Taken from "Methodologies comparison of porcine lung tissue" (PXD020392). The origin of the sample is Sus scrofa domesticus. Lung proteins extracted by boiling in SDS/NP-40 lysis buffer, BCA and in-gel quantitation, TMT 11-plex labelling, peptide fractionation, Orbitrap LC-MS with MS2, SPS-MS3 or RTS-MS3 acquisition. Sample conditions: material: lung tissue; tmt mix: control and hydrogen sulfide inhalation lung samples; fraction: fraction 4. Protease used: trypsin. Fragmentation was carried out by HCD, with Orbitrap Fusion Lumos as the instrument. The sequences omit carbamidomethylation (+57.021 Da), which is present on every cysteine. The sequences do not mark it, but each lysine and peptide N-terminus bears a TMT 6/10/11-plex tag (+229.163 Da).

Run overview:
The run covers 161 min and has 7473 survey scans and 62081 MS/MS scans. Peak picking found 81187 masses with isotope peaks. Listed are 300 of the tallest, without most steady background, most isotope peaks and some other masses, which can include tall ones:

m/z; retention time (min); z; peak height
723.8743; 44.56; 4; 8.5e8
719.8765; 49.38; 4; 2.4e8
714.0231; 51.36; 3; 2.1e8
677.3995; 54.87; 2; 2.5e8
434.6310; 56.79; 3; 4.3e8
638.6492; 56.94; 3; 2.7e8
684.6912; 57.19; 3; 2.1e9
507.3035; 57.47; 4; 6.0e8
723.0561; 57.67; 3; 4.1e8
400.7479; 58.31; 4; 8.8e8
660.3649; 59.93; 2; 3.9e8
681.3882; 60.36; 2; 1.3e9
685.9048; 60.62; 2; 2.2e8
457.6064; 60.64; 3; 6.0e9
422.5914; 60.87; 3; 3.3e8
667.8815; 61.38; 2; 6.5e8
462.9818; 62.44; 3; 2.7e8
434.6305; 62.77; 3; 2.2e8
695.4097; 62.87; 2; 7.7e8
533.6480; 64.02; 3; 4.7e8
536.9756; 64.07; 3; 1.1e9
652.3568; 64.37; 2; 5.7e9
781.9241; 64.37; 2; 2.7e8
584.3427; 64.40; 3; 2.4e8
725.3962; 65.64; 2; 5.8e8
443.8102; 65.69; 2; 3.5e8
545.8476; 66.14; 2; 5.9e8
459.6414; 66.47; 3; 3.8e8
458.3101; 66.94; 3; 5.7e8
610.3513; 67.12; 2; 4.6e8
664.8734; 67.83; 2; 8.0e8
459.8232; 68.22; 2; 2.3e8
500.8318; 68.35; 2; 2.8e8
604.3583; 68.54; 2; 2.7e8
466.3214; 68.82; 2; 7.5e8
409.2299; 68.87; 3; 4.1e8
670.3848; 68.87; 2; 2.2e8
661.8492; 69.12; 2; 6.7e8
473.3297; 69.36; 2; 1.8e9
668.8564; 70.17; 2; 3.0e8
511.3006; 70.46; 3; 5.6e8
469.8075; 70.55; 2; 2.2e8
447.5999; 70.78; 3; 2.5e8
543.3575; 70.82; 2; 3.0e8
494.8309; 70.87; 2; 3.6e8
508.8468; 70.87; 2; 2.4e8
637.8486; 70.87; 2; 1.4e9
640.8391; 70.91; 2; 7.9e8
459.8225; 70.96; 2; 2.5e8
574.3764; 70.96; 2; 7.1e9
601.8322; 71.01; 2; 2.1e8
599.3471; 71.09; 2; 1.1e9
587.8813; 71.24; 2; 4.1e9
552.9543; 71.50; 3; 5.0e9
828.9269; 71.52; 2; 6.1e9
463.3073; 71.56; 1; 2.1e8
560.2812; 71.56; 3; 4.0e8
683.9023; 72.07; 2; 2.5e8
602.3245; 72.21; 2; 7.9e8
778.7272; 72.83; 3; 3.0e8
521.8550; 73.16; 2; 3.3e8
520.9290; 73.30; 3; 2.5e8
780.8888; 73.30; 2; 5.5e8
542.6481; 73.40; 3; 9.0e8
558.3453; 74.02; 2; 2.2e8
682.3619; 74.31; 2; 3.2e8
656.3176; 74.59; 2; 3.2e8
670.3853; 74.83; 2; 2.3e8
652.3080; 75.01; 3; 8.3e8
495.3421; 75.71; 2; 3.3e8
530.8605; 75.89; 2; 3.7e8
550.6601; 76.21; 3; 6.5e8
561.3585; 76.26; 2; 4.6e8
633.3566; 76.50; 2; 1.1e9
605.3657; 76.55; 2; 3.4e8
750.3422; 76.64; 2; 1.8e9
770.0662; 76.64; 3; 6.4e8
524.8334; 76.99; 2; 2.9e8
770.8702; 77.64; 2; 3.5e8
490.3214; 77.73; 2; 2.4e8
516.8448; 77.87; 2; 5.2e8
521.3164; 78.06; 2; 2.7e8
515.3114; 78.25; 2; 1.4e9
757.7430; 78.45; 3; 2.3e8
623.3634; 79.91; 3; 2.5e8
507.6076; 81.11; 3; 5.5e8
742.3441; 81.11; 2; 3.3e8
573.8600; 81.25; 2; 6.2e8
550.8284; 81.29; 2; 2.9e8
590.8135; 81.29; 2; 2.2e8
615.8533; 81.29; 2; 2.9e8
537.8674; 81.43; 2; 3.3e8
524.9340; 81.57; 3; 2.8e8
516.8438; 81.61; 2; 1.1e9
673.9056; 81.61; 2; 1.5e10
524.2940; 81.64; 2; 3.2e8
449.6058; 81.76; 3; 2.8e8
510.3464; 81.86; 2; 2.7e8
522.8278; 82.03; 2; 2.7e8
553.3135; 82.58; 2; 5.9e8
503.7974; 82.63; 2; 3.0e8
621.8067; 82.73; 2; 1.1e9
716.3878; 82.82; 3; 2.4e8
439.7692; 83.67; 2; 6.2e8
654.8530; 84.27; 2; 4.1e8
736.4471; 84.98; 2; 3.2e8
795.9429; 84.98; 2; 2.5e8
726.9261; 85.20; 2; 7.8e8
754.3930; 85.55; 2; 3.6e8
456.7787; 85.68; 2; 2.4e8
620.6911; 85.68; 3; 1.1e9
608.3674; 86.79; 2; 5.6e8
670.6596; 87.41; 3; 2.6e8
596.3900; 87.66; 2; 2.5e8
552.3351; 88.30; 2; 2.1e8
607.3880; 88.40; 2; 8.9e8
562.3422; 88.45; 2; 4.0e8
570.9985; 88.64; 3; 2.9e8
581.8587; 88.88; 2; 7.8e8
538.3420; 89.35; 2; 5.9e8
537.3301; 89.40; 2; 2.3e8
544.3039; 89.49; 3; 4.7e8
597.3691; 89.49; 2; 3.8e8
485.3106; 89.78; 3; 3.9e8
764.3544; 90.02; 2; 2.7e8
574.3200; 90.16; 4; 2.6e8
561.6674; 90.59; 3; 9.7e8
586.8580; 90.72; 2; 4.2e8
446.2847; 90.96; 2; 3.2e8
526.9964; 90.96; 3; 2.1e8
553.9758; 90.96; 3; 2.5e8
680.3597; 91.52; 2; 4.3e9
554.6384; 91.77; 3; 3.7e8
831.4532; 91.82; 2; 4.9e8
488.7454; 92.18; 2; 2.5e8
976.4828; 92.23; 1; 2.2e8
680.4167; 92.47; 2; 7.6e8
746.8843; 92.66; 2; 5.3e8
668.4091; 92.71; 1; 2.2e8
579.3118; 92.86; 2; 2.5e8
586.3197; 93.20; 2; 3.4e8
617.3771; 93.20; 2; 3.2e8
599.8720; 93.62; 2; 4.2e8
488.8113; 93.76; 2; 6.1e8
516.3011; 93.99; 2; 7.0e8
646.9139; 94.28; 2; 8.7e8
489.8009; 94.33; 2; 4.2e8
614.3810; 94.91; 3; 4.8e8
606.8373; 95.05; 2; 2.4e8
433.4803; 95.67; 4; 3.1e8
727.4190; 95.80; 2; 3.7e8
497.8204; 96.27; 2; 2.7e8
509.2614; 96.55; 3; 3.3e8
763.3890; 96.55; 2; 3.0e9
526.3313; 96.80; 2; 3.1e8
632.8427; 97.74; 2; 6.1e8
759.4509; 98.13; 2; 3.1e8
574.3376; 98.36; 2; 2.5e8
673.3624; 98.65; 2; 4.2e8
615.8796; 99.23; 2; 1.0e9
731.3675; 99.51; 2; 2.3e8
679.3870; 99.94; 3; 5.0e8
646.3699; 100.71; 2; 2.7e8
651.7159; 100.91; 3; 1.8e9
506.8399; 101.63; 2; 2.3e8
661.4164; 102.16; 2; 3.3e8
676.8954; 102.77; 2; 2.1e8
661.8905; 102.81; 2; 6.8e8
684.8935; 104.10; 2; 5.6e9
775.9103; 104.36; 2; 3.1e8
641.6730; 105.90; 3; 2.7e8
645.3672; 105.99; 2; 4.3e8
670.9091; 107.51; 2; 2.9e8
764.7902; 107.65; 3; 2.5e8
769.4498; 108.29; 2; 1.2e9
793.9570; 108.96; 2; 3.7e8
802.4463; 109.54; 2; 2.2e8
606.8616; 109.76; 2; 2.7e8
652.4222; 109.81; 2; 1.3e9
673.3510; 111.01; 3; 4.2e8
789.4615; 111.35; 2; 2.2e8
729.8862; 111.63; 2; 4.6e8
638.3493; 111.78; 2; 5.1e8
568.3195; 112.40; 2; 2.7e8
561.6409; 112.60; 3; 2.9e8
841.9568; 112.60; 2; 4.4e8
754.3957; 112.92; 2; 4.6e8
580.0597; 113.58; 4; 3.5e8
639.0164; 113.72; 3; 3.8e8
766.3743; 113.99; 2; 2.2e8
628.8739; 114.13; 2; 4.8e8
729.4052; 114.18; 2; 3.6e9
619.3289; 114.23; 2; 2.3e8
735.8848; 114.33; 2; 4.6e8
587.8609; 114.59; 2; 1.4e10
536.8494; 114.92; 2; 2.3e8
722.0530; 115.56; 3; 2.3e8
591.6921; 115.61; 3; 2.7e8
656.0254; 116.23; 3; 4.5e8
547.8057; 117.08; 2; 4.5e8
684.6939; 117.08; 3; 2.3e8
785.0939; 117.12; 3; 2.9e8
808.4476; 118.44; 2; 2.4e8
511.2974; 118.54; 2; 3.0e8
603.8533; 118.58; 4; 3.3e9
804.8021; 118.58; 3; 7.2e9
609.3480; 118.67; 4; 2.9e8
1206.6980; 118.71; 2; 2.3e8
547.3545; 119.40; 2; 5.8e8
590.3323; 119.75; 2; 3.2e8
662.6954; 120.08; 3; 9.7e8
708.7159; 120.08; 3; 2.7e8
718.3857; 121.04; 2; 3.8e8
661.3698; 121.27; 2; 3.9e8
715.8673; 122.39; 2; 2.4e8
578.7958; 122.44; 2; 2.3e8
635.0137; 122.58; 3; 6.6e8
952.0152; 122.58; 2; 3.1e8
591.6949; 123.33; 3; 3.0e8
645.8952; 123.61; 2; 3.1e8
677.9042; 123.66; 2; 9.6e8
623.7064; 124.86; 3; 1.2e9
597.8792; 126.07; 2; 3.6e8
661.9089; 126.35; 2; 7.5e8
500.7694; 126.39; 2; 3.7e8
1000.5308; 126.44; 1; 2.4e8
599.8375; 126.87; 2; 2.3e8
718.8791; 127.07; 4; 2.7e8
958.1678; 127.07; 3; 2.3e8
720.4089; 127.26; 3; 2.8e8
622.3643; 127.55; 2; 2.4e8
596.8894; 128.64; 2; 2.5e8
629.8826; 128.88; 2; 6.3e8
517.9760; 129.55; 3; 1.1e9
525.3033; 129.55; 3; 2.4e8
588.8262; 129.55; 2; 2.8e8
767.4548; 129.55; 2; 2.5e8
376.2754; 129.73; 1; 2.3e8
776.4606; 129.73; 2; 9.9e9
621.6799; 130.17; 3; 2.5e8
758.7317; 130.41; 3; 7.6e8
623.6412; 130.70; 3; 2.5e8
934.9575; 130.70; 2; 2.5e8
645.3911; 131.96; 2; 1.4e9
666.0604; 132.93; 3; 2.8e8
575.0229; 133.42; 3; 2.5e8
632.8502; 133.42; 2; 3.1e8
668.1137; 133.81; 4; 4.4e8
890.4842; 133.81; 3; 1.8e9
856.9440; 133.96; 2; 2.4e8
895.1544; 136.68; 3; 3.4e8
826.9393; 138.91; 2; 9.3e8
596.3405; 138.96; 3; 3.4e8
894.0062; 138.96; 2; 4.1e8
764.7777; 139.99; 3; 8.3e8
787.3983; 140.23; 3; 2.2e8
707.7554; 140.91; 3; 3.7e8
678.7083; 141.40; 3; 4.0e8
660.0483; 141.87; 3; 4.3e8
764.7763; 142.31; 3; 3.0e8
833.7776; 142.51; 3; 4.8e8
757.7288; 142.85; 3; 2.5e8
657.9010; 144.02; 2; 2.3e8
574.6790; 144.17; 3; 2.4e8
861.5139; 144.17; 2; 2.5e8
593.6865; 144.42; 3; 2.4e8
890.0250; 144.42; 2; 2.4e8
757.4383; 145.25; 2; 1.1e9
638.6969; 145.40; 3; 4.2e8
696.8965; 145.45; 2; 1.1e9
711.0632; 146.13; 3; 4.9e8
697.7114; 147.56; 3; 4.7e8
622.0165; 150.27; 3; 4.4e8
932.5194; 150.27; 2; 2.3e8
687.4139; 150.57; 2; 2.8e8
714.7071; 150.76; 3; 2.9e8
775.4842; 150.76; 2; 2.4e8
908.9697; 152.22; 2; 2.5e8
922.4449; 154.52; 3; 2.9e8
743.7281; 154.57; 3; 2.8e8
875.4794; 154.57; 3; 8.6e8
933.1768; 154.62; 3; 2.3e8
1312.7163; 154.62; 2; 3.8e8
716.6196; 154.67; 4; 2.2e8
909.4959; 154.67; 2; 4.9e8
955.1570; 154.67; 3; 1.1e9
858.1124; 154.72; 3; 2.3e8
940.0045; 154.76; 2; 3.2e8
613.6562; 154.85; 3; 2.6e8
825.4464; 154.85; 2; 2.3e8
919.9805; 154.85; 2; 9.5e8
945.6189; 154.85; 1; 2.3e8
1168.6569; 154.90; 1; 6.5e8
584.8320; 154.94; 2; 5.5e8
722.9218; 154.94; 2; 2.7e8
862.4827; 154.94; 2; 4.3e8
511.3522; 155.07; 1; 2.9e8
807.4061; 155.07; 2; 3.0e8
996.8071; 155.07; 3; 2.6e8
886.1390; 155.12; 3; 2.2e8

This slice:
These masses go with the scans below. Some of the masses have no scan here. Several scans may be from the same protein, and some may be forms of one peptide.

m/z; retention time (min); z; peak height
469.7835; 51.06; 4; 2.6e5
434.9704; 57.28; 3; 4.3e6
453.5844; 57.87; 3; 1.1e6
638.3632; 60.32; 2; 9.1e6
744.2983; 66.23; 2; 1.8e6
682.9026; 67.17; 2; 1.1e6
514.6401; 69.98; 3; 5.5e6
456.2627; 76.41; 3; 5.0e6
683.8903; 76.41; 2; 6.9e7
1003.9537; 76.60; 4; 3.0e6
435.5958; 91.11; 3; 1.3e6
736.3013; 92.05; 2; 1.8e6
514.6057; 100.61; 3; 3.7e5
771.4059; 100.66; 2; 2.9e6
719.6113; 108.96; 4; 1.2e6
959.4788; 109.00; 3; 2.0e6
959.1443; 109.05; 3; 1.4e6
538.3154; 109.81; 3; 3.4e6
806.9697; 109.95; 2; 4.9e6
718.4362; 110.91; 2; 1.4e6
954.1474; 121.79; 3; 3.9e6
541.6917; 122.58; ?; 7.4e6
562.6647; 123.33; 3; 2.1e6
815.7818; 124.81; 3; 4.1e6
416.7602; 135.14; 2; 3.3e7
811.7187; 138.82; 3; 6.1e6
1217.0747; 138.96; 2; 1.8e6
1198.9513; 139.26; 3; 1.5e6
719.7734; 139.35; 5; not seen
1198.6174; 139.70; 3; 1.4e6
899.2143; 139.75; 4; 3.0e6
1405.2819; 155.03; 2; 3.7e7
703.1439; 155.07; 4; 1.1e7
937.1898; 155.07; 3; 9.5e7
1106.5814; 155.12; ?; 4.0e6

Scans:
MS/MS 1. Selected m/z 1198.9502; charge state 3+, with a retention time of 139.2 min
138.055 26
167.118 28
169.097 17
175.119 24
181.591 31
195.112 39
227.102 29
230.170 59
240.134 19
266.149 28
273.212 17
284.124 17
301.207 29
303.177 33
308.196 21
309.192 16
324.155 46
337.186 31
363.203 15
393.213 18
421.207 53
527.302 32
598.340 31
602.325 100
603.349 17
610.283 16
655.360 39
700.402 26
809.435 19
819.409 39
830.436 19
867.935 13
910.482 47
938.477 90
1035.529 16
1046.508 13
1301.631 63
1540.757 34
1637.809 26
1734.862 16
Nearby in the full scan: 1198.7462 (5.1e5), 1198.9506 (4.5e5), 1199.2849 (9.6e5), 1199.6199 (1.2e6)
Peak assignments: 167.118 int. PP-CO, 169.097 int. PA, 175.119 y1, 195.112 int. PP, 227.102 int. PE, 230.170 whole tag, 240.134 int. PAA, 266.149 int. PPA, 273.212 a1, 284.124 int. PGE, 301.207 b1, 303.177 y2, 308.196 int. PPL, 324.155 int. EPP, 337.186 int. PPAA, 363.203 int. PPPA, 421.207 int. EPPP, 527.302 b3, 598.340 b4, 602.325 y5, 655.360 b5, 809.435 b7, 819.409 y16^2+, 830.436 y7, 867.935 y17^2+, 910.482 a8, 938.477 b8, 1035.529 b9, 1046.508 y9, 1301.631 y12, 1540.757 y15, 1637.809 y16, 1734.862 y17
Ranking:
- APEAGPGEPPPEPPLPPPPPAAPSASELDLGEQR as its M+1 isotope: strong, 90%
Source protein: CENP-V/GFA domain-containing protein (A0A4X1SS68)

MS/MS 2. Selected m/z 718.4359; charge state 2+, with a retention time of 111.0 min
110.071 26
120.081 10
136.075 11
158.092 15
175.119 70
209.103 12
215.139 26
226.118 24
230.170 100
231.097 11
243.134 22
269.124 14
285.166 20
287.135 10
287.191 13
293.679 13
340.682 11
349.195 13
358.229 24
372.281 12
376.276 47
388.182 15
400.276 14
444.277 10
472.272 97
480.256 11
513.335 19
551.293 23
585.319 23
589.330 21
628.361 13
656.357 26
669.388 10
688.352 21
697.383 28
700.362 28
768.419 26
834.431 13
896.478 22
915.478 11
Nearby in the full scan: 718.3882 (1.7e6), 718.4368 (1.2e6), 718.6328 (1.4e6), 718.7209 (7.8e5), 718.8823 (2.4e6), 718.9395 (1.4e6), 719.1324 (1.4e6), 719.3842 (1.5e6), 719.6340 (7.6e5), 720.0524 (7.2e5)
Peak assignments: 120.081 imm(F), 230.170 whole tag, 287.191 b1, 376.276 y1, 834.431 b7
Ranking:
- GFGQGSALLK: strong, 90%
Source protein: Zinc finger protein 358 (A0A8D0S0I3)

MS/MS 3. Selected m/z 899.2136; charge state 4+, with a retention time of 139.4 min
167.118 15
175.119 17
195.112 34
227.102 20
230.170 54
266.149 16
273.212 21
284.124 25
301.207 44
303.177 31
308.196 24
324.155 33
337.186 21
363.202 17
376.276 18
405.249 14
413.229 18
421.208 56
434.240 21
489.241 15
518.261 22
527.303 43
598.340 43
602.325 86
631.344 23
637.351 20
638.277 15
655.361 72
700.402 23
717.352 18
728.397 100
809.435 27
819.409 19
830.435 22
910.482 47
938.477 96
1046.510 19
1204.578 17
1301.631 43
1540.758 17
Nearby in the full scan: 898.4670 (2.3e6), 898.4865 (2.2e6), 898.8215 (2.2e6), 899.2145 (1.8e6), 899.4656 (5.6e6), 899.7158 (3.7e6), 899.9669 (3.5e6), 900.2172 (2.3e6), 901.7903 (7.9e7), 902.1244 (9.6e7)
Peak assignments: 167.118 int. PP-CO, 175.119 y1, 195.112 int. PP, 227.102 int. PE, 230.170 whole tag, 266.149 int. PPA, 273.212 a1, 284.124 int. PGE, 301.207 b1, 303.177 y2, 308.196 int. PPL, 324.155 int. EPP, 337.186 int. PPAA, 363.202 int. PPPA, 405.249 int. PPLP, 421.208 int. EPPP, 434.240 int. PPPAA, 489.241 y4, 518.261 int. PPPEP, 527.303 b3, 598.340 b4, 602.325 y5, 631.344 int. PPEPPL, 637.351 b5-H2O, 655.361 b5, 717.352 y6, 809.435 b7, 819.409 y16^2+, 830.435 y7, 910.482 a8, 938.477 b8, 1046.510 y9, 1204.578 y11, 1301.631 y12, 1540.758 y15
Ranking:
- APEAGPGEPPPEPPLPPPPPAAPSASELDLGEQR: very strong, 99%
Source protein: CENP-V/GFA domain-containing protein (A0A4X1SS68)

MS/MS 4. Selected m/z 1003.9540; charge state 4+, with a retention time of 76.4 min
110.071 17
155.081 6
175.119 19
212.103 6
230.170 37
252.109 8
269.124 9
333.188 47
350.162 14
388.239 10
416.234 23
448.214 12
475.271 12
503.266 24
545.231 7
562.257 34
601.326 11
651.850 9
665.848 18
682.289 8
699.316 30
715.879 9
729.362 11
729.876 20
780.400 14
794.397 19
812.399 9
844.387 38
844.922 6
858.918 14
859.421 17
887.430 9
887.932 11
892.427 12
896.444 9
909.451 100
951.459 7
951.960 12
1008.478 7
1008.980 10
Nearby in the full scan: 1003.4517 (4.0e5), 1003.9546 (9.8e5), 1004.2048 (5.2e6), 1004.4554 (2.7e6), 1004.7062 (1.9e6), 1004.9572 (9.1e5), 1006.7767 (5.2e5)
Peak assignments: 110.071 imm(H), 155.081 int. GP, 175.119 y1, 212.103 int. GPG, 230.170 whole tag, 252.109 int. HN, 269.124 int. GPGG, 333.188 y3, 350.162 y6^2+, 388.239 a2, 416.234 b2, 448.214 y4, 475.271 a3, 503.266 b3, 545.231 y5-NH3, 562.257 y5, 601.326 b7^2+, 665.848 b8^2+, 682.289 y6-NH3, 699.316 y6, 729.362 b5, 729.876 b9^2+, 794.397 b10^2+, 812.399 y7, 844.387 b6, 858.918 b11^2+, 859.421 b11^2+ isotope, 887.430 b12^2+, 887.932 b12^2+ isotope, 892.427 y8-NH3, 909.451 y8, 951.459 b13^2+, 951.960 b13^2+ isotope, 1008.478 b14^2+, 1008.980 b14^2+ isotope
Ranking:
- GESPEDKEQEEGQNSEEGPGGGSSEDPLHNDSAR: very strong, 99%
Source protein: Hepatoma-derived growth factor-related protein 2 (HDGFRP2, A0A0B8RTM7)

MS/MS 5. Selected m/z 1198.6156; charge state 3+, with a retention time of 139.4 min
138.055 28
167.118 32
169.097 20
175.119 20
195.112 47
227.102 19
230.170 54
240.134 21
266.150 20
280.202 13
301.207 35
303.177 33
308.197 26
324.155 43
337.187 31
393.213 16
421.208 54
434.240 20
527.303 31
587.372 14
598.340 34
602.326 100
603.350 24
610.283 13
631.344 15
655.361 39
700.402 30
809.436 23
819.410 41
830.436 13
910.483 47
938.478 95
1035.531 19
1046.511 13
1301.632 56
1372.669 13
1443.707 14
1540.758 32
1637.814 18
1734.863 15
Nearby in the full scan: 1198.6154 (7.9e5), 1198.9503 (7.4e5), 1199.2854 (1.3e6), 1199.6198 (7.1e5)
The same neutral mass as scan 3, in a different charge state and at about the same time. Recurring here: that scan's y1, y2, y5, y7, y9, y12, y15 and y16^2+.
Peak assignments: 167.118 int. PP-CO, 169.097 int. PA, 175.119 y1, 195.112 int. PP, 227.102 int. PE, 230.170 whole tag, 240.134 int. PAA, 266.150 int. PPA, 301.207 b1, 303.177 y2, 308.197 int. PPL, 324.155 int. EPP, 337.187 int. PPAA, 421.208 int. EPPP, 434.240 int. PPPAA, 527.303 b3, 598.340 b4, 602.326 y5, 631.344 int. PPEPPL, 655.361 b5, 809.436 b7, 819.410 y16^2+, 830.436 y7, 910.483 a8, 938.478 b8, 1035.531 b9, 1046.511 y9, 1301.632 y12, 1372.669 y13, 1443.707 y14, 1540.758 y15, 1637.814 y16, 1734.863 y17
Ranking:
- APEAGPGEPPPEPPLPPPPPAAPSASELDLGEQR: very strong, 99%
Source protein: CENP-V/GFA domain-containing protein (A0A4X1SS68)

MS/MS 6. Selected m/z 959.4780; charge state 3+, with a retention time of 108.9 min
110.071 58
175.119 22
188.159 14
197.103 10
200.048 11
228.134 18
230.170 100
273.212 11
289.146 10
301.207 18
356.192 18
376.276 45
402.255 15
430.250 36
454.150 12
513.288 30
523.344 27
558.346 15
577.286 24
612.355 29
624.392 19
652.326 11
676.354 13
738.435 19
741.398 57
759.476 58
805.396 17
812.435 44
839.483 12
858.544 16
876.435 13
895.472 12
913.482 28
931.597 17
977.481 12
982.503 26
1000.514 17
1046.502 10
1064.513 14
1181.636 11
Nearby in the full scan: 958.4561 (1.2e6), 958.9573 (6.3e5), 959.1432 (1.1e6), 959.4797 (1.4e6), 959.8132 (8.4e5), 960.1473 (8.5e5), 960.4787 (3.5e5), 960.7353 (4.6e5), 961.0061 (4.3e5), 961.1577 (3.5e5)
Peak assignments: 110.071 imm(H), 230.170 whole tag, 273.212 a1, 301.207 b1, 376.276 y1, 402.255 a2, 430.250 b2, 513.288 b3-CH4SO, 523.344 y2, 577.286 b3, 612.355 b4-CH4SO, 624.392 y3, 676.354 b4, 738.435 y4, 741.398 b5-CH4SO, 805.396 b5, 812.435 b6-CH4SO, 839.483 y5, 876.435 b6, 913.482 b7-CH4SO, 977.481 b7, 1000.514 b8-CH4SO, 1046.502 b8-H2O, 1064.513 b8, 1181.636 y9
Ranking:
- AEM[Oxidation]VEATSHTTQYGGDLTNTFK as its M+1 isotope: very strong, 99%
Source protein: Integrin alpha-2 (A0A480HGI9)

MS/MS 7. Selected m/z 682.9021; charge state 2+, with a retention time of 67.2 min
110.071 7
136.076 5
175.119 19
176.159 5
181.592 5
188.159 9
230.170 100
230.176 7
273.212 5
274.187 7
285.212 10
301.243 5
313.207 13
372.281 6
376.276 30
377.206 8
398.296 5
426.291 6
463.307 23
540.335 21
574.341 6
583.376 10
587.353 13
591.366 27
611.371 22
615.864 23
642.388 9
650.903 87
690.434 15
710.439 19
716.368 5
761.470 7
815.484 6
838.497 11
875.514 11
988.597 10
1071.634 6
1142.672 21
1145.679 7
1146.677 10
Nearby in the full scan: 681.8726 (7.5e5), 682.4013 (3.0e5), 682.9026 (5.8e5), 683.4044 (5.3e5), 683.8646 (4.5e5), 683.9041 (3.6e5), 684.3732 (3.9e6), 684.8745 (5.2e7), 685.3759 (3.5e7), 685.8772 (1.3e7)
Peak assignments: 230.170 whole tag, 376.276 y1, 377.206 b1, 426.291 b2-CH4SO, 463.307 y2, 540.335 b3-CH4SO, 574.341 y3-NH3, 591.366 y3, 611.371 b4-CH4SO, 650.903 parent-CH4SO^2+, 690.434 y4, 710.439 b5-CH4SO, 761.470 y5, 838.497 b6-CH4SO, 875.514 y6, 988.597 y7
Ranking:
- M[Oxidation]LNAVQSK: very strong, 99%
Source protein: GDP-fucose pyrophosphorylase domain-containing protein (A0A4X1UG05)

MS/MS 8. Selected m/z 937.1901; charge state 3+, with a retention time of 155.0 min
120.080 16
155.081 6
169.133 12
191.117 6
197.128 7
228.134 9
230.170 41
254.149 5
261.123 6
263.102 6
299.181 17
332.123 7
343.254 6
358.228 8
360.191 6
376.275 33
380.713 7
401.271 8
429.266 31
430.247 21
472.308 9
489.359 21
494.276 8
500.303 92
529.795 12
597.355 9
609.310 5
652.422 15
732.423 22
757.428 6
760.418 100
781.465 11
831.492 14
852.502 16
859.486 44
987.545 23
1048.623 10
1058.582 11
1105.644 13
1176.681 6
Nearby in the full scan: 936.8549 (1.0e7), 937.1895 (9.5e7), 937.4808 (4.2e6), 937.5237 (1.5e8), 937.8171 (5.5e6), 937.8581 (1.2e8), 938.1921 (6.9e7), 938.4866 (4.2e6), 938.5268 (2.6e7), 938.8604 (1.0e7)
Peak assignments: 120.080 imm(F), 155.081 int. GP, 169.133 int. PV-CO, 197.128 int. PV, 228.134 int. VQ, 230.170 whole tag, 254.149 int. GPV, 261.123 int. PY, 263.102 int. FD, 358.228 b2, 360.191 int. PYV, 376.275 y1, 401.271 a3, 429.266 b3, 472.308 a4, 489.359 y2, 500.303 b4, 597.355 b5, 652.422 y3, 732.423 a6, 760.418 b6, 781.465 y4, 831.492 a7, 852.502 y5, 859.486 b7, 987.545 b8, 1048.623 y7, 1058.582 b9, 1105.644 y8, 1176.681 y9
Ranking:
- AGAAPYVQAFDSLLAGPVAEYLK: very strong, 99%
Source protein: Adenylyl cyclase-associated protein (CAP1, A0A0B8S0B1)

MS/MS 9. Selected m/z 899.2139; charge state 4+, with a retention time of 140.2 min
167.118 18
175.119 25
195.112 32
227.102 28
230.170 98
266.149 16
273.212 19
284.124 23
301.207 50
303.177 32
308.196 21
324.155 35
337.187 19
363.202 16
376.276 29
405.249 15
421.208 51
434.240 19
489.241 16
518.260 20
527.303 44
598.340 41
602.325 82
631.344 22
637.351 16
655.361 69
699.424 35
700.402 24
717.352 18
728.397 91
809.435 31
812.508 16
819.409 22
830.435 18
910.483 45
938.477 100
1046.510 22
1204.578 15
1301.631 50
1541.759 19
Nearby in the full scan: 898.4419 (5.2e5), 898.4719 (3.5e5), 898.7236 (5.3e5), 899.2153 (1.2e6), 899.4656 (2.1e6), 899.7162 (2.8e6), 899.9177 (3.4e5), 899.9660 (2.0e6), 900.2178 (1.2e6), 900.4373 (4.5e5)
Same precursor as scan 3. The peaks in common include scan 3's y4, y5, y6, y7, y9, y11, y12 and y16^2+.
Peak assignments: 167.118 int. PP-CO, 175.119 y1, 195.112 int. PP, 227.102 int. PE, 230.170 whole tag, 266.149 int. PPA, 273.212 a1, 284.124 int. PGE, 301.207 b1, 303.177 y2, 308.196 int. PPL, 324.155 int. EPP, 337.187 int. PPAA, 363.202 int. PPPA, 405.249 int. PPLP, 421.208 int. EPPP, 434.240 int. PPPAA, 489.241 y4, 518.260 int. PPPEP, 527.303 b3, 598.340 b4, 602.325 y5, 631.344 int. PPEPPL, 637.351 b5-H2O, 655.361 b5, 717.352 y6, 809.435 b7, 819.409 y16^2+, 830.435 y7, 910.483 a8, 938.477 b8, 1046.510 y9, 1204.578 y11, 1301.631 y12
Ranking:
- APEAGPGEPPPEPPLPPPPPAAPSASELDLGEQR: strong, 90%
Source protein: CENP-V/GFA domain-containing protein (A0A4X1SS68)

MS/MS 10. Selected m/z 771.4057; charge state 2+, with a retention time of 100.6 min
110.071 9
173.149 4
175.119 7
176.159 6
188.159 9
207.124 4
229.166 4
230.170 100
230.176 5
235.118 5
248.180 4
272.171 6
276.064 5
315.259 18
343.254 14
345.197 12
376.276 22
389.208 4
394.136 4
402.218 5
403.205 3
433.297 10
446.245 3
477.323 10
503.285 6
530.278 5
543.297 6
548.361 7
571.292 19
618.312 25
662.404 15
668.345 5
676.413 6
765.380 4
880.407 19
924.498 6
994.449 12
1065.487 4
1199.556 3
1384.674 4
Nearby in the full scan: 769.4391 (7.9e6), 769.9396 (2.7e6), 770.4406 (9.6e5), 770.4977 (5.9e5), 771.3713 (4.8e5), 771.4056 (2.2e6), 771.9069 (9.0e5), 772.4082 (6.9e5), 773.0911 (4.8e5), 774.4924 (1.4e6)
Peak assignments: 230.170 whole tag, 315.259 a1, 343.254 b1, 376.276 y1, 477.323 y2, 503.285 b2, 548.361 y3, 618.312 b3, 662.404 y4, 765.380 b4, 880.407 b5, 924.498 y6, 994.449 b6, 1065.487 b7, 1199.556 y8
Ranking:
- ICDFDNATK: very strong, 99%
Source protein: Peroxisomal multifunctional enzyme type 2 (A0A8D1VGU5)

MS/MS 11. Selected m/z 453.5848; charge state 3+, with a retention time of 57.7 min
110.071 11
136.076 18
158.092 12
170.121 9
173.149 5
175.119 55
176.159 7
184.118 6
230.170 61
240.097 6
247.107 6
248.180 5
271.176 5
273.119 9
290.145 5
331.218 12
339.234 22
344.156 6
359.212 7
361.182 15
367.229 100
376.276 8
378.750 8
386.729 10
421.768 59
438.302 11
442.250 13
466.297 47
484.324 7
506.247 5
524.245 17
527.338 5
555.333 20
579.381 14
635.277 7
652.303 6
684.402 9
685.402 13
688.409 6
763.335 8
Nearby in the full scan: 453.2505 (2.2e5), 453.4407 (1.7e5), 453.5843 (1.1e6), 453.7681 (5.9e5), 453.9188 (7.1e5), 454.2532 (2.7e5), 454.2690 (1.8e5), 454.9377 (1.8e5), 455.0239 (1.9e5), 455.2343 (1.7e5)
Peak assignments: 110.071 imm(H), 136.076 imm(Y), 158.092 y1-NH3, 175.119 y1, 184.118 b1^2+, 230.170 whole tag, 273.119 y2-NH3, 290.145 y2, 339.234 a1, 344.156 y3-NH3, 361.182 y3, 367.229 b1, 438.302 a2, 466.297 b2, 524.245 y4, 579.381 b3, 635.277 y5-NH3, 652.303 y5, 763.335 y6-NH3
Ranking:
- HVLQQYADR: very strong, 99%
Source protein: Peroxisomal multifunctional enzyme type 2 (A0A8D1VGU5)

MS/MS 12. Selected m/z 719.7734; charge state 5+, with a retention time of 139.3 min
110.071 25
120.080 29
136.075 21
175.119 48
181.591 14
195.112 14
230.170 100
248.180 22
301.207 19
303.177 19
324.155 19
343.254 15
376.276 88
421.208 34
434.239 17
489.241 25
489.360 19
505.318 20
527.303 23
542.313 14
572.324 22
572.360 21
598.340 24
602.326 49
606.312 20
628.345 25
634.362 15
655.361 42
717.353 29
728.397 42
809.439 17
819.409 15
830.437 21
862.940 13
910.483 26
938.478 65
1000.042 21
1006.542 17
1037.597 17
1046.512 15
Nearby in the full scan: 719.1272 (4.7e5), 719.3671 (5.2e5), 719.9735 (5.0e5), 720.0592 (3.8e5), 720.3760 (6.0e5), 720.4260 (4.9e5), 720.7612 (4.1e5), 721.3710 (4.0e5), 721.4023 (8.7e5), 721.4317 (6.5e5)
Peak assignments: 175.119 y1, 230.170 whole tag, 301.207 b1, 303.177 y2, 324.155 int. EPP, 421.208 int. EPPP, 434.239 int. PPPAA, 489.241 y4, 527.303 b3, 598.340 b4, 602.326 y5, 655.361 b5, 717.353 y6, 809.439 b7, 819.409 y16^2+, 830.437 y7, 910.483 a8, 938.478 b8, 1046.512 y9
Ranking:
- APEAGPGEPPPEPPLPPPPPAAPSASELDLGEQR as its M+1 isotope: strong, 90%
Source protein: CENP-V/GFA domain-containing protein (A0A4X1SS68)

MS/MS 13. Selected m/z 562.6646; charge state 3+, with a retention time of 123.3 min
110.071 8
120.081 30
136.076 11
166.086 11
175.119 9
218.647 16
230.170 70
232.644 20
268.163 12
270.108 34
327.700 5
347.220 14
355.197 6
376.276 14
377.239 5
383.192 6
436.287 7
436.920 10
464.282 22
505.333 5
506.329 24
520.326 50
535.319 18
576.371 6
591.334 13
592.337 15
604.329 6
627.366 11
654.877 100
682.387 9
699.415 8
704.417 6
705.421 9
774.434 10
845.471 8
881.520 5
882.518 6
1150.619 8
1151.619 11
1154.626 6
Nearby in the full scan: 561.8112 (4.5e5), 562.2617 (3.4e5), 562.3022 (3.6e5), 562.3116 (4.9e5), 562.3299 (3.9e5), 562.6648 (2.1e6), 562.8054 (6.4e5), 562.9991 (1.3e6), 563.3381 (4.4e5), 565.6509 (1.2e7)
Peak assignments: 110.071 imm(H), 120.081 imm(F), 166.086 y1, 230.170 whole tag, 232.644 b2^2+, 268.163 b3^2+, 270.108 int. PGD, 383.192 int. PGDL, 436.287 a2, 464.282 b2, 505.333 int. FK, 520.326 b5^2+, 535.319 b3, 576.371 int. AFK, 627.366 int. KPGD, 654.877 b8^2+, 682.387 b4
Ranking:
- PHAFKPGDLVF: very strong, 99%
Source protein: Hepatoma-derived growth factor-related protein 2 (HDGFRP2, A0A0B8RTM7)

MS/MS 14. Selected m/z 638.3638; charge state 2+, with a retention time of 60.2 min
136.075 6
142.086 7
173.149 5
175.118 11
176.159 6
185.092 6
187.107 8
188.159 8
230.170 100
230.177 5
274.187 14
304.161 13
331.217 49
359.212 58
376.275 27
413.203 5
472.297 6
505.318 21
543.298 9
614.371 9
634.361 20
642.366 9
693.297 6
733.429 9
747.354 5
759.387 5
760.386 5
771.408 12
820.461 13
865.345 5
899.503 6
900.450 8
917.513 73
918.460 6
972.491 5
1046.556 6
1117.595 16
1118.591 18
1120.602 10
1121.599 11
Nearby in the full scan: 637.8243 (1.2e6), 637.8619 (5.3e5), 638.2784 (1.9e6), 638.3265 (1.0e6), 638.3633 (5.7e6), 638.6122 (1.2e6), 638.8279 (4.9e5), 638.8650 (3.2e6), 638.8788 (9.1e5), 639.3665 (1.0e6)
Peak assignments: 185.092 int. PS, 187.107 int. SV, 230.170 whole tag, 331.217 a1, 359.212 b1, 376.275 y1, 413.203 int. PSVE, 505.318 y2, 543.298 b3, 614.371 a4, 634.361 y3, 642.366 b4, 733.429 y4, 771.408 b5, 820.461 y5, 899.503 y6-H2O, 900.450 b6, 917.513 y6
Ranking:
- EPSVEEK: very strong, 99%
Source protein: Hepatoma-derived growth factor-related protein 2 (HDGFRP2, A0A0B8RTM7)

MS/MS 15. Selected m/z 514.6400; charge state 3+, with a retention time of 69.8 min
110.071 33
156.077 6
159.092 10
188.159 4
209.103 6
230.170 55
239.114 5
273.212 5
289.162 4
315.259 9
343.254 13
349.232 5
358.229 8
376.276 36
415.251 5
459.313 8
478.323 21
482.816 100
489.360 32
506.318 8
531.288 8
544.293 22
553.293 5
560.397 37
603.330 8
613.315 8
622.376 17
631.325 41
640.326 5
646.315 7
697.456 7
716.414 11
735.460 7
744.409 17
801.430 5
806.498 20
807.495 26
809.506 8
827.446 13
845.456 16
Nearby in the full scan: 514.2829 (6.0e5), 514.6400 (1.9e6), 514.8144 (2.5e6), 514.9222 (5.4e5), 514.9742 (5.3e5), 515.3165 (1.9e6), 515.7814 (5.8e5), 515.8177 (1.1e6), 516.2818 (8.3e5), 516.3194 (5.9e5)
Peak assignments: 110.071 imm(H), 209.103 int. HA, 230.170 whole tag, 239.114 int. TH, 349.232 y4^2+, 358.229 b1, 376.276 y1, 415.251 b2, 489.360 y2, 544.293 b3, 560.397 y3, 603.330 a4, 613.315 b4-H2O, 631.325 b4, 697.456 y4, 716.414 a5, 744.409 b5, 827.446 b6-H2O, 845.456 b6
Ranking:
- QGESITHALK: very strong, 99%
Source protein: Adenylyl cyclase-associated protein (CAP1, A0A0B8S0B1)

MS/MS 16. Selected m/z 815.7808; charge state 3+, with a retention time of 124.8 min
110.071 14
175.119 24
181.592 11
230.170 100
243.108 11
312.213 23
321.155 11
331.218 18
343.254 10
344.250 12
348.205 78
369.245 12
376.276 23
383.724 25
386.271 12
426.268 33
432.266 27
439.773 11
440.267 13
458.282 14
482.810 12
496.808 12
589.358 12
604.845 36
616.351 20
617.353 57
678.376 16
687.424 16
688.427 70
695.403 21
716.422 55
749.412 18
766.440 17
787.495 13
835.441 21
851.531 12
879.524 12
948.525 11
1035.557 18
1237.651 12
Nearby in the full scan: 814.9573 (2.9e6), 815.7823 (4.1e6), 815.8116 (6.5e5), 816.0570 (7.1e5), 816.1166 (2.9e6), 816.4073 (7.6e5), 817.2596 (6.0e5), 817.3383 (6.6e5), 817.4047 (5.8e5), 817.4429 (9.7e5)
Peak assignments: 175.119 y1, 230.170 whole tag, 321.155 y2-NH3, 348.205 b4^2+, 383.724 b5^2+, 386.271 b1, 440.267 b6^2+, 496.808 b7^2+, 604.845 b9^2+, 678.376 b4-NH3, 695.403 b4, 749.412 b12^2+, 766.440 b5, 835.441 y7, 851.531 a6, 879.524 b6, 948.525 y8, 1035.557 y9, 1237.651 y11
Ranking:
- RPPDAILTDTTSLNQAALYR: very strong, 99%
Source protein: Peroxisomal multifunctional enzyme type 2 (A0A8D1VGU5)

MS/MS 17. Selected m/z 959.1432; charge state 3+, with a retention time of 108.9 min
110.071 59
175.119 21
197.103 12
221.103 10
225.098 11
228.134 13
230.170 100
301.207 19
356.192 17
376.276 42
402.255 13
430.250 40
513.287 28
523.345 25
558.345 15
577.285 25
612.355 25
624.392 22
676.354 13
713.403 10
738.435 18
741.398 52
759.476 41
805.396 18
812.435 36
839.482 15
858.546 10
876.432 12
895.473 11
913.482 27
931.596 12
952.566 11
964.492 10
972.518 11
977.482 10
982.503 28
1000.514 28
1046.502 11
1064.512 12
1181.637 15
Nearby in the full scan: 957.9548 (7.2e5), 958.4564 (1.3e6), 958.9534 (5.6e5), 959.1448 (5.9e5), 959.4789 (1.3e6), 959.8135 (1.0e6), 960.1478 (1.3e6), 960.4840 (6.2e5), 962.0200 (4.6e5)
Peak assignments: 110.071 imm(H), 197.103 int. SH-CO, 225.098 int. SH, 230.170 whole tag, 301.207 b1, 376.276 y1, 402.255 a2, 430.250 b2, 513.287 b3-CH4SO, 523.345 y2, 577.285 b3, 612.355 b4-CH4SO, 624.392 y3, 676.354 b4, 738.435 y4, 741.398 b5-CH4SO, 805.396 b5, 812.435 b6-CH4SO, 839.482 y5, 876.432 b6, 913.482 b7-CH4SO, 952.566 y6, 977.482 b7, 1000.514 b8-CH4SO, 1046.502 b8-H2O, 1064.512 b8, 1181.637 y9
Ranking:
- AEM[Oxidation]VEATSHTTQYGGDLTNTFK: very strong, 99%
Source protein: Integrin alpha-2 (A0A480HGI9)

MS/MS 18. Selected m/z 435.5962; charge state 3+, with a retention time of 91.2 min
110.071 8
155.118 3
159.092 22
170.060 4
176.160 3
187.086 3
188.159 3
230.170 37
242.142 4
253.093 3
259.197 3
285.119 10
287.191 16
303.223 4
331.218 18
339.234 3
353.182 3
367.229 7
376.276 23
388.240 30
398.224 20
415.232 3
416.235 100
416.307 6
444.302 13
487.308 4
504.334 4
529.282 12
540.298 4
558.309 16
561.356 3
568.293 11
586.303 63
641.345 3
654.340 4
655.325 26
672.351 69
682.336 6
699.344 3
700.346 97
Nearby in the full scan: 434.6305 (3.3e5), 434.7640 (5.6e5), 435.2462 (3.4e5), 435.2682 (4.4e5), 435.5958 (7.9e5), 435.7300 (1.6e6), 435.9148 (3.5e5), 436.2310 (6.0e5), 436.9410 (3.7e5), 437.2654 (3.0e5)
Peak assignments: 159.092 imm(W), 230.170 whole tag, 303.223 a1, 331.218 b1, 376.276 y1, 416.307 a2, 444.302 b2, 487.308 y2-NH3, 504.334 y2, 561.356 y3
Ranking:
- TIWNGQK: moderate, 75%
- none of these: very weak, 25%
Source protein: Adenylyl cyclase-associated protein (CAP1, A0A0B8S0B1), if the peptide is right

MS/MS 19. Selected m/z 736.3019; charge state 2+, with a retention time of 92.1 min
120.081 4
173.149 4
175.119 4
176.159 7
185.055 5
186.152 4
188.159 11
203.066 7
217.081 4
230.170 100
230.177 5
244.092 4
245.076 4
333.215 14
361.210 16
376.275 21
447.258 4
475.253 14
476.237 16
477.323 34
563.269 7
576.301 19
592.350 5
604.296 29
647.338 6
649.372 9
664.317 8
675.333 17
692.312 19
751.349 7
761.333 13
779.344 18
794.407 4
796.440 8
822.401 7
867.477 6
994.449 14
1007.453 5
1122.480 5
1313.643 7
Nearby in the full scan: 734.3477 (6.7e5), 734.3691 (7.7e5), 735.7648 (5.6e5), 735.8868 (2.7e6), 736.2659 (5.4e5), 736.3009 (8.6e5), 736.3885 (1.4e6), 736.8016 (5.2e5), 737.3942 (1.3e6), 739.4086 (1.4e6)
Peak assignments: 203.066 y2-H2O, 230.170 whole tag, 333.215 a1, 361.210 b1, 476.237 b2, 563.269 b3, 664.317 a4, 692.312 b4, 751.349 a5, 761.333 b5-H2O, 779.344 b5, 1007.453 b7, 1122.480 b8
Ranking:
- MDSESLDDEDS: very strong, 99%
Source protein: Hepatoma-derived growth factor-related protein 2 (HDGFRP2, A0A0B8RTM7)

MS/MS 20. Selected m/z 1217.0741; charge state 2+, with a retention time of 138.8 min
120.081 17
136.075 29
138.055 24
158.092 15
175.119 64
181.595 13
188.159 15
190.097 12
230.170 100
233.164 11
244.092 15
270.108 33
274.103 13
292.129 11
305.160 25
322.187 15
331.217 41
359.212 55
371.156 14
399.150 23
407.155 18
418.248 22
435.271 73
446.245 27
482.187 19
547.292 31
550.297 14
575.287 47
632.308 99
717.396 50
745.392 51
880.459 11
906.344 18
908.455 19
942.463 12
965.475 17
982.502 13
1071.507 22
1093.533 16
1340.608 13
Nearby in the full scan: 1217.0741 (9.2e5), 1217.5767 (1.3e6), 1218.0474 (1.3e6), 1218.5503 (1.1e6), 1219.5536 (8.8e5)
Peak assignments: 120.081 imm(F), 136.075 imm(Y), 158.092 y1-NH3, 175.119 y1, 230.170 whole tag, 244.092 int. QD, 270.108 int. PGD, 274.103 int. SEG, 292.129 int. YQ, 305.160 y2-NH3, 322.187 y2, 331.217 a1, 359.212 b1, 399.150 int. PGDE, 407.155 int. YQD, 418.248 a2, 435.271 y3, 446.245 b2, 547.292 a3, 550.297 y4, 575.287 b3, 632.308 b4, 717.396 a5, 745.392 b5, 880.459 a6, 908.455 b6, 942.463 y7, 965.475 b7, 1071.507 y8, 1093.533 b8, 1340.608 y11
Ranking:
- ESEGLYGQPGDETYQDIFR: very strong, 99%
Source protein: Arf-GAP with coiled-coil, ANK repeat and PH domain-containing protein (ACAP2, A0A0B8S0C7)

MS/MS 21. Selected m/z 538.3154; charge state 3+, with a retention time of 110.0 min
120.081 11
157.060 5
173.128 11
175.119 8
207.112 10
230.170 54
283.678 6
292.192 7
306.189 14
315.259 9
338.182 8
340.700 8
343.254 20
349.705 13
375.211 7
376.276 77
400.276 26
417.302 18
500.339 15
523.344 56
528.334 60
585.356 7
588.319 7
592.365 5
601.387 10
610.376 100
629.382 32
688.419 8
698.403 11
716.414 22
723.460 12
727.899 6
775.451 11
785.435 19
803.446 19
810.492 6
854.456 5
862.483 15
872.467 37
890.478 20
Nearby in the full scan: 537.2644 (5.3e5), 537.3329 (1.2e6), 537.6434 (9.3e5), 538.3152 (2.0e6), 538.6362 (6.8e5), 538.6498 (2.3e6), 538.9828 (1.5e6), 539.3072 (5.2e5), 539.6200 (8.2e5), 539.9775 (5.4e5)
Peak assignments: 120.081 imm(F), 230.170 whole tag, 315.259 a1, 343.254 b1, 376.276 y1, 400.276 b2, 500.339 a3, 523.344 y2, 528.334 b3, 592.365 y3-H2O, 601.387 a4, 610.376 y3, 629.382 b4, 688.419 a5, 698.403 b5-H2O, 716.414 b5, 723.460 y4, 775.451 a6, 785.435 b6-H2O, 803.446 b6, 810.492 y5, 862.483 a7, 872.467 b7-H2O, 890.478 b7
Ranking:
- IGQTSSSLSFK: very strong, 99%
Source protein: Integrin alpha-2 (A0A480HGI9)

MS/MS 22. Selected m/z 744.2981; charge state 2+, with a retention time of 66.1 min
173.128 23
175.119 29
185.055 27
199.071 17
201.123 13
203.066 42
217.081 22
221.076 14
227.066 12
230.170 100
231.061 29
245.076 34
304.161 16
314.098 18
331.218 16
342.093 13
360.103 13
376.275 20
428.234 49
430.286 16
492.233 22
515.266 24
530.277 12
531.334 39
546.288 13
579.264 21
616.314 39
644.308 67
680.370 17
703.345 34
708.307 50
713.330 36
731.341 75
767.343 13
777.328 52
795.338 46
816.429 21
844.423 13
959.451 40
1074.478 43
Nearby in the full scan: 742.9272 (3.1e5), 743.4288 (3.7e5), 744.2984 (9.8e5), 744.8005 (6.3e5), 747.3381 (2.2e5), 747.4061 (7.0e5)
Compared with scan 19, the neutral mass is about 15.99 Da heavier. Moved by the same mass: that scan's b2 to 492.233, b3 to 579.264, b4 to 708.307, b5 to 795.338.
Peak assignments: 203.066 y2-H2O, 221.076 y2, 230.170 whole tag, 342.093 int. DDE-H2O, 360.103 int. DDE, 428.234 b2-CH4SO, 492.233 b2, 515.266 b3-CH4SO, 579.264 b3, 644.308 b4-CH4SO, 708.307 b4, 731.341 b5-CH4SO, 767.343 a5, 777.328 b5-H2O, 795.338 b5, 844.423 b6-CH4SO, 959.451 b7-CH4SO, 1074.478 b8-CH4SO
Ranking:
- M[Oxidation]DSESLDDEDS: very strong, 99%
Source protein: Hepatoma-derived growth factor-related protein 2 (HDGFRP2, A0A0B8RTM7)

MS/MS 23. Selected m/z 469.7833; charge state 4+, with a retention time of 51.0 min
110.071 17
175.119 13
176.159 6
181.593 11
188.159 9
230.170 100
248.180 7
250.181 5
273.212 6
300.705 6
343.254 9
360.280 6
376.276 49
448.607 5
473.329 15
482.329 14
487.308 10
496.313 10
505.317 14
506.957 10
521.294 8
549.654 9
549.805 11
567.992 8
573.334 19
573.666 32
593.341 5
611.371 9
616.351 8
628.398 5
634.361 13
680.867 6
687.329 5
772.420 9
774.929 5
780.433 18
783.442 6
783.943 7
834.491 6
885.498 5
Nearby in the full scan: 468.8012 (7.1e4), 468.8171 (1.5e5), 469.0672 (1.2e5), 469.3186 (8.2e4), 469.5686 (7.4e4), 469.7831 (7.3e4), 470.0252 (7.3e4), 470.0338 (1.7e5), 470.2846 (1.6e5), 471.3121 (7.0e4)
Peak assignments: 230.170 whole tag, 250.181 b2^2+, 343.254 b1, 376.276 y1, 482.329 b2-NH3, 487.308 y2-H2O, 496.313 y4^2+, 505.317 y2, 611.371 b3-NH3, 616.351 y3-H2O, 628.398 b3, 634.361 y3, 680.867 y7-NH3^2+, 885.498 b5
Ranking:
- LREQEKEEK: very strong, 99%
Source protein: Hepatoma-derived growth factor-related protein 2 (HDGFRP2, A0A0B8RTM7)

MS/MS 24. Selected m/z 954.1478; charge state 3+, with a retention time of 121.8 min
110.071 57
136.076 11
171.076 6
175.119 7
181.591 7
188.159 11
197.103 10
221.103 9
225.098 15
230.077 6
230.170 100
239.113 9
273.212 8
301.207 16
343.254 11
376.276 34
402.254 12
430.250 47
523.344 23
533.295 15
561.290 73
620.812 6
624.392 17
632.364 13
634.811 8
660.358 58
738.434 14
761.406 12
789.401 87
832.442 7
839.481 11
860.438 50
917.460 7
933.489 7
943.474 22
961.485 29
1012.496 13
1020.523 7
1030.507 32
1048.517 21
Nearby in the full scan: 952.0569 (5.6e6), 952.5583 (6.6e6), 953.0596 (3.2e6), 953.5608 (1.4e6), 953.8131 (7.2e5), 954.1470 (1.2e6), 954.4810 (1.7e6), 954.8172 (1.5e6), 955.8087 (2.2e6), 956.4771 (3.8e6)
Peak assignments: 110.071 imm(H), 136.076 imm(Y), 197.103 int. SH-CO, 221.103 int. HT-H2O, 225.098 int. SH, 230.077 int. GGD, 230.170 whole tag, 239.113 int. HT, 273.212 a1, 301.207 b1, 376.276 y1, 402.254 a2, 430.250 b2, 523.344 y2, 533.295 a3, 561.290 b3, 624.392 y3, 632.364 a4, 634.811 b10-H2O^2+, 660.358 b4, 738.434 y4, 761.406 a5, 789.401 b5, 832.442 a6, 839.481 y5, 860.438 b6, 933.489 a7, 943.474 b7-H2O, 961.485 b7, 1020.523 a8, 1030.507 b8-H2O, 1048.517 b8
Ranking:
- AEMVEATSHTTQYGGDLTNTFK as its M+1 isotope: very strong, 99%
Source protein: Integrin alpha-2 (A0A480HGI9)

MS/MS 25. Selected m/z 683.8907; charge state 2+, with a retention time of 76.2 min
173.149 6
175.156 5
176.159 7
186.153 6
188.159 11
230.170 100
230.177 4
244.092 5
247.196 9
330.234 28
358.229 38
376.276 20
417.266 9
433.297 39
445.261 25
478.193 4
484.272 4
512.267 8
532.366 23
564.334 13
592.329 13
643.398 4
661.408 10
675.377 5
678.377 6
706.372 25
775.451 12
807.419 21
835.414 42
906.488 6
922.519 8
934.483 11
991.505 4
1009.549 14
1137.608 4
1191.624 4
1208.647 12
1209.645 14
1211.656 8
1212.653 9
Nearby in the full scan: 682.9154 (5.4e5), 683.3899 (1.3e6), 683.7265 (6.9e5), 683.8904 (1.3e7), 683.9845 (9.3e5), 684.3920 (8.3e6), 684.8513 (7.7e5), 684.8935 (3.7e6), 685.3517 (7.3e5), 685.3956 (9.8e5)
Peak assignments: 230.170 whole tag, 244.092 int. NE, 330.234 a1, 358.229 b1, 376.276 y1, 417.266 a2, 433.297 y2, 445.261 b2, 478.193 int. SFNE, 532.366 y3, 564.334 a3, 592.329 b3, 643.398 y4-H2O, 661.408 y4, 675.377 parent-NH3^2+, 678.377 a4, 706.372 b4, 775.451 y5, 807.419 a5, 835.414 b5, 906.488 a6, 922.519 y6, 934.483 b6, 991.505 b7, 1009.549 y7
Ranking:
- QSFNEVGK: very strong, 99%
Source protein: RAS related (A0A4X1VTB9)

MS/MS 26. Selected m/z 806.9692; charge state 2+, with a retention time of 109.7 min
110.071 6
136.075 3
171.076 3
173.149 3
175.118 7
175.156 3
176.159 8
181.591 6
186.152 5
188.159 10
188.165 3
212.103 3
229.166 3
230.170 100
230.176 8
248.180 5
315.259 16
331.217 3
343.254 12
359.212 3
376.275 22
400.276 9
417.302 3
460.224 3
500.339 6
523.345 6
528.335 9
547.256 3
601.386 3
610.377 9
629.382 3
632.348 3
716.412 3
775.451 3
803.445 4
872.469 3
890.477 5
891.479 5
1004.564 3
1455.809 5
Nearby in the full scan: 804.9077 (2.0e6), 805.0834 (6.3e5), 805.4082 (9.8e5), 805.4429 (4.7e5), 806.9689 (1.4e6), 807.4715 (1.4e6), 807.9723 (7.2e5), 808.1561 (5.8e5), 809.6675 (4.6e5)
The same neutral mass as scan 21, at another charge and at about the same time. Shared peaks include scan 21's b3, b4, b5, b6, b7, y1, y2 and y3.
Peak assignments: 230.170 whole tag, 315.259 a1, 343.254 b1, 376.275 y1, 400.276 b2, 500.339 a3, 523.345 y2, 528.335 b3, 601.386 a4, 610.377 y3, 629.382 b4, 716.412 b5, 775.451 a6, 803.445 b6, 872.469 b7-H2O, 890.477 b7, 891.479 b7 isotope
Ranking:
- IGQTSSSLSFK: very strong, 99%
Source protein: Integrin alpha-2 (A0A480HGI9)

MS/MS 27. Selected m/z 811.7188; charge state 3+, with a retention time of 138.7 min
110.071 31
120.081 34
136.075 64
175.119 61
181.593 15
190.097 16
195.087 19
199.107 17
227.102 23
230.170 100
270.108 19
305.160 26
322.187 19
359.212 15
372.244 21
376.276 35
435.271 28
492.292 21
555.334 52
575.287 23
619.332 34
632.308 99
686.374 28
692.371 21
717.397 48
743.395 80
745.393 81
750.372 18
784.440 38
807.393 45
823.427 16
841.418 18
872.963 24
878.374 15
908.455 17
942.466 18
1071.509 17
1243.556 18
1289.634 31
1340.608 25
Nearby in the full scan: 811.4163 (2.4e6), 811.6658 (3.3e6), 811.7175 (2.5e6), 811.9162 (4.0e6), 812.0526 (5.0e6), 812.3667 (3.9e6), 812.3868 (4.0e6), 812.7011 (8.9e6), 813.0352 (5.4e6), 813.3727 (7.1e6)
The same neutral mass as scan 20, in a different charge state and at about the same time. Recurring here: that scan's b5, b6, y1, y2, y3, y7, y8 and y11.
Peak assignments: 120.081 imm(F), 136.075 imm(Y), 175.119 y1, 230.170 whole tag, 270.108 int. PGD, 305.160 y2-NH3, 322.187 y2, 359.212 b1, 435.271 y3, 575.287 b3, 632.308 b4, 717.397 a5, 745.393 b5, 841.418 y6, 908.455 b6, 942.466 y7, 1071.509 y8, 1243.556 y10, 1340.608 y11
Ranking:
- ESEGLYGQPGDETYQDIFR: very strong, 99%
Source protein: Arf-GAP with coiled-coil, ANK repeat and PH domain-containing protein (ACAP2, A0A0B8S0C7)
Likely co-fragmented peptide: M[Oxidation]LEMGITGPEGHVLSRPEELEAEAVFR, 4+, precursor 811.42. Ions: 492.292 y4, 619.332 b3, 692.371 y6, 750.372 b4, 807.393 b5, 1289.634 y11

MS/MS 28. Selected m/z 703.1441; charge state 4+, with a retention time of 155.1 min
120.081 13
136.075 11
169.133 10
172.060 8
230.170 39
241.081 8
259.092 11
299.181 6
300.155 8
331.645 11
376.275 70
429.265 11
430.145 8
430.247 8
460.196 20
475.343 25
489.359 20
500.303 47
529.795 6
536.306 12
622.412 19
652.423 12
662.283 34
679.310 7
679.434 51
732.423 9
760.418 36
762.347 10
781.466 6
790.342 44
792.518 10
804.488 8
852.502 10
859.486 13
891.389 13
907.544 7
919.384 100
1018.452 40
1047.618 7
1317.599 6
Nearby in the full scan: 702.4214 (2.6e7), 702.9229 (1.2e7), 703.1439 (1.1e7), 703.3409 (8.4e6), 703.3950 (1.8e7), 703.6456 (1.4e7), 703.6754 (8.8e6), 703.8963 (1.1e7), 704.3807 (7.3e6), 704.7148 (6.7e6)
Same neutral mass as scan 8, at another charge and at about the same time. Shared peaks include that scan's b4, b6, b7, y1, y2, y3, y4 and y5.
Peak assignments: 120.081 imm(F), 136.075 imm(Y), 230.170 whole tag, 300.155 int. VAE, 376.275 y1, 429.265 b3, 489.359 y2, 500.303 b4, 652.423 y3, 732.423 a6, 760.418 b6, 781.466 y4, 852.502 y5, 859.486 b7
Ranking:
- AGAAPYVQAFDSLLAGPVAEYLK: strong, 90%
Source protein: Adenylyl cyclase-associated protein (CAP1, A0A0B8S0B1)

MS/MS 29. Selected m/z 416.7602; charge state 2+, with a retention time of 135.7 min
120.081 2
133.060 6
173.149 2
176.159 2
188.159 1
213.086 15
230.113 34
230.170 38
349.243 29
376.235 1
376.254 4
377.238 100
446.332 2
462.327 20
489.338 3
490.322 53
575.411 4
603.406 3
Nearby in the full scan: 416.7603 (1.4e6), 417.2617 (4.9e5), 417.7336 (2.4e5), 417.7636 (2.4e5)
Peak assignments: none
Ranking: no confident match

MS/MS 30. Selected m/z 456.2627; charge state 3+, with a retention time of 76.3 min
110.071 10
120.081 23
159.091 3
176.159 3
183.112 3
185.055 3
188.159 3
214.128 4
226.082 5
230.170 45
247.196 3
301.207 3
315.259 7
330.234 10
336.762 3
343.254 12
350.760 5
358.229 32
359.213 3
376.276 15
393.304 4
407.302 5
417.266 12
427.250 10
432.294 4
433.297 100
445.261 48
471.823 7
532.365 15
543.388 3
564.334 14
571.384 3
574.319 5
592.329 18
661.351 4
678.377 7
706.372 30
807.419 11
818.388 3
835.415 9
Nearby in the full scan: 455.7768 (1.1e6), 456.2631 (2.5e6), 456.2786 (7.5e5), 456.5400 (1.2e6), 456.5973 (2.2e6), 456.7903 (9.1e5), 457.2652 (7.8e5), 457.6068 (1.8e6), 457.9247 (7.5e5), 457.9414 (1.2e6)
Same neutral mass as scan 25, at another charge and at about the same time. Shared peaks include that scan's b1, b2, b3, b4, b5, y1, y2 and y3.
Peak assignments: 120.081 imm(F), 230.170 whole tag, 330.234 a1, 358.229 b1, 376.276 y1, 417.266 a2, 427.250 b2-H2O, 433.297 y2, 445.261 b2, 532.365 y3, 564.334 a3, 574.319 b3-H2O, 592.329 b3, 678.377 a4, 706.372 b4, 807.419 a5, 818.388 b5-NH3, 835.415 b5
Ranking:
- QSFNEVGK: very strong, 99%
Source protein: RAS related (A0A4X1VTB9)

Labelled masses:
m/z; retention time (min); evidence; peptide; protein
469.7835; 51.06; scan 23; LREQEKEEK; HDGFRP2
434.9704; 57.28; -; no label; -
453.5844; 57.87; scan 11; HVLQQYADR; Peroxisomal multifunctional enzyme type 2 (A0A8D1VGU5)
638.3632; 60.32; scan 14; EPSVEEK; HDGFRP2
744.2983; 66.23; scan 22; M[Oxidation]DSESLDDEDS; HDGFRP2
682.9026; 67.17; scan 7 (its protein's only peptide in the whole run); M[Oxidation]LNAVQSK; GDP-fucose pyrophosphorylase domain-containing protein (A0A4X1UG05) (rests on one peptide)
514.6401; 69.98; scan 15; QGESITHALK; CAP1
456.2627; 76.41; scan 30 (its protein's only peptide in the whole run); QSFNEVGK; RAS related (A0A4X1VTB9) (rests on one peptide)
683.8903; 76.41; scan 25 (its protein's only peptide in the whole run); QSFNEVGK; RAS related (A0A4X1VTB9) (rests on one peptide)
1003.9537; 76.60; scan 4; GESPEDKEQEEGQNSEEGPGGGSSEDPLHNDSAR; HDGFRP2
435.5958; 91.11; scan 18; TIWNGQK (uncertain); CAP1, if the peptide is right
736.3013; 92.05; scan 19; MDSESLDDEDS; HDGFRP2
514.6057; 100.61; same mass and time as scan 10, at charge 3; ICDFDNATK; Peroxisomal multifunctional enzyme type 2 (A0A8D1VGU5)
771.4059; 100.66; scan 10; ICDFDNATK; Peroxisomal multifunctional enzyme type 2 (A0A8D1VGU5)
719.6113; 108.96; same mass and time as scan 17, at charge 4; AEM[Oxidation]VEATSHTTQYGGDLTNTFK; Integrin alpha-2 (A0A480HGI9)
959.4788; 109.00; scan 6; AEM[Oxidation]VEATSHTTQYGGDLTNTFK as its M+1 isotope; Integrin alpha-2 (A0A480HGI9)
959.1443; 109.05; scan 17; AEM[Oxidation]VEATSHTTQYGGDLTNTFK; Integrin alpha-2 (A0A480HGI9)
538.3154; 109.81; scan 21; IGQTSSSLSFK; Integrin alpha-2 (A0A480HGI9)
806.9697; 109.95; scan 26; IGQTSSSLSFK; Integrin alpha-2 (A0A480HGI9)
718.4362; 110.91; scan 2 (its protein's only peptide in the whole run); GFGQGSALLK; Zinc finger protein 358 (A0A8D0S0I3) (rests on one peptide)
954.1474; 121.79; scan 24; AEMVEATSHTTQYGGDLTNTFK as its M+1 isotope; Integrin alpha-2 (A0A480HGI9)
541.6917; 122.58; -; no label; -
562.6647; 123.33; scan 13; PHAFKPGDLVF; HDGFRP2
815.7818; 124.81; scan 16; RPPDAILTDTTSLNQAALYR; Peroxisomal multifunctional enzyme type 2 (A0A8D1VGU5)
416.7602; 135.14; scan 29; no label; -
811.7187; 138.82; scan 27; ESEGLYGQPGDETYQDIFR; ACAP2
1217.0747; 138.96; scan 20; ESEGLYGQPGDETYQDIFR; ACAP2
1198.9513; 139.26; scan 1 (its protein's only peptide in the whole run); APEAGPGEPPPEPPLPPPPPAAPSASELDLGEQR as its M+1 isotope; CENP-V/GFA domain-containing protein (A0A4X1SS68) (rests on one peptide)
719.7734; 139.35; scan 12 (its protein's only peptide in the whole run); APEAGPGEPPPEPPLPPPPPAAPSASELDLGEQR as its M+1 isotope; CENP-V/GFA domain-containing protein (A0A4X1SS68) (rests on one peptide)
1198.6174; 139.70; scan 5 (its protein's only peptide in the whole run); APEAGPGEPPPEPPLPPPPPAAPSASELDLGEQR; CENP-V/GFA domain-containing protein (A0A4X1SS68) (rests on one peptide)
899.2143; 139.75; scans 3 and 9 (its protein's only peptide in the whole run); APEAGPGEPPPEPPLPPPPPAAPSASELDLGEQR; CENP-V/GFA domain-containing protein (A0A4X1SS68) (rests on one peptide)
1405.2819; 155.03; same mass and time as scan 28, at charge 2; AGAAPYVQAFDSLLAGPVAEYLK; CAP1
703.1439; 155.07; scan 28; AGAAPYVQAFDSLLAGPVAEYLK; CAP1
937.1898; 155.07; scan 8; AGAAPYVQAFDSLLAGPVAEYLK; CAP1
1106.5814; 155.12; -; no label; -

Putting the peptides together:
- Scans 4, 13, 14, 19, 22 and 23: 5 peptides of Hepatoma-derived growth factor-related protein 2 (HDGFRP2, A0A0B8RTM7). These scans cover residues 2-12, 340-348, 466-472, 609-642 and 657-667 of its 667 residues.
- Scans 6, 17, 21, 24 and 26: 2 peptides of Integrin alpha-2 (A0A480HGI9). These scans cover residues 231-252 and 1026-1036 of its 1179 residues.
- Scans 8, 15 and 28: 2 peptides of Adenylyl cyclase-associated protein (CAP1, A0A0B8S0B1). These scans cover residues 38-60 and 263-272 of its 475 residues. Scan 18 may belong here too.
- Scans 10, 11 and 16: 3 peptides of Peroxisomal multifunctional enzyme type 2 (A0A8D1VGU5). These scans cover residues 276-284, 488-507 and 544-552 of its 737 residues.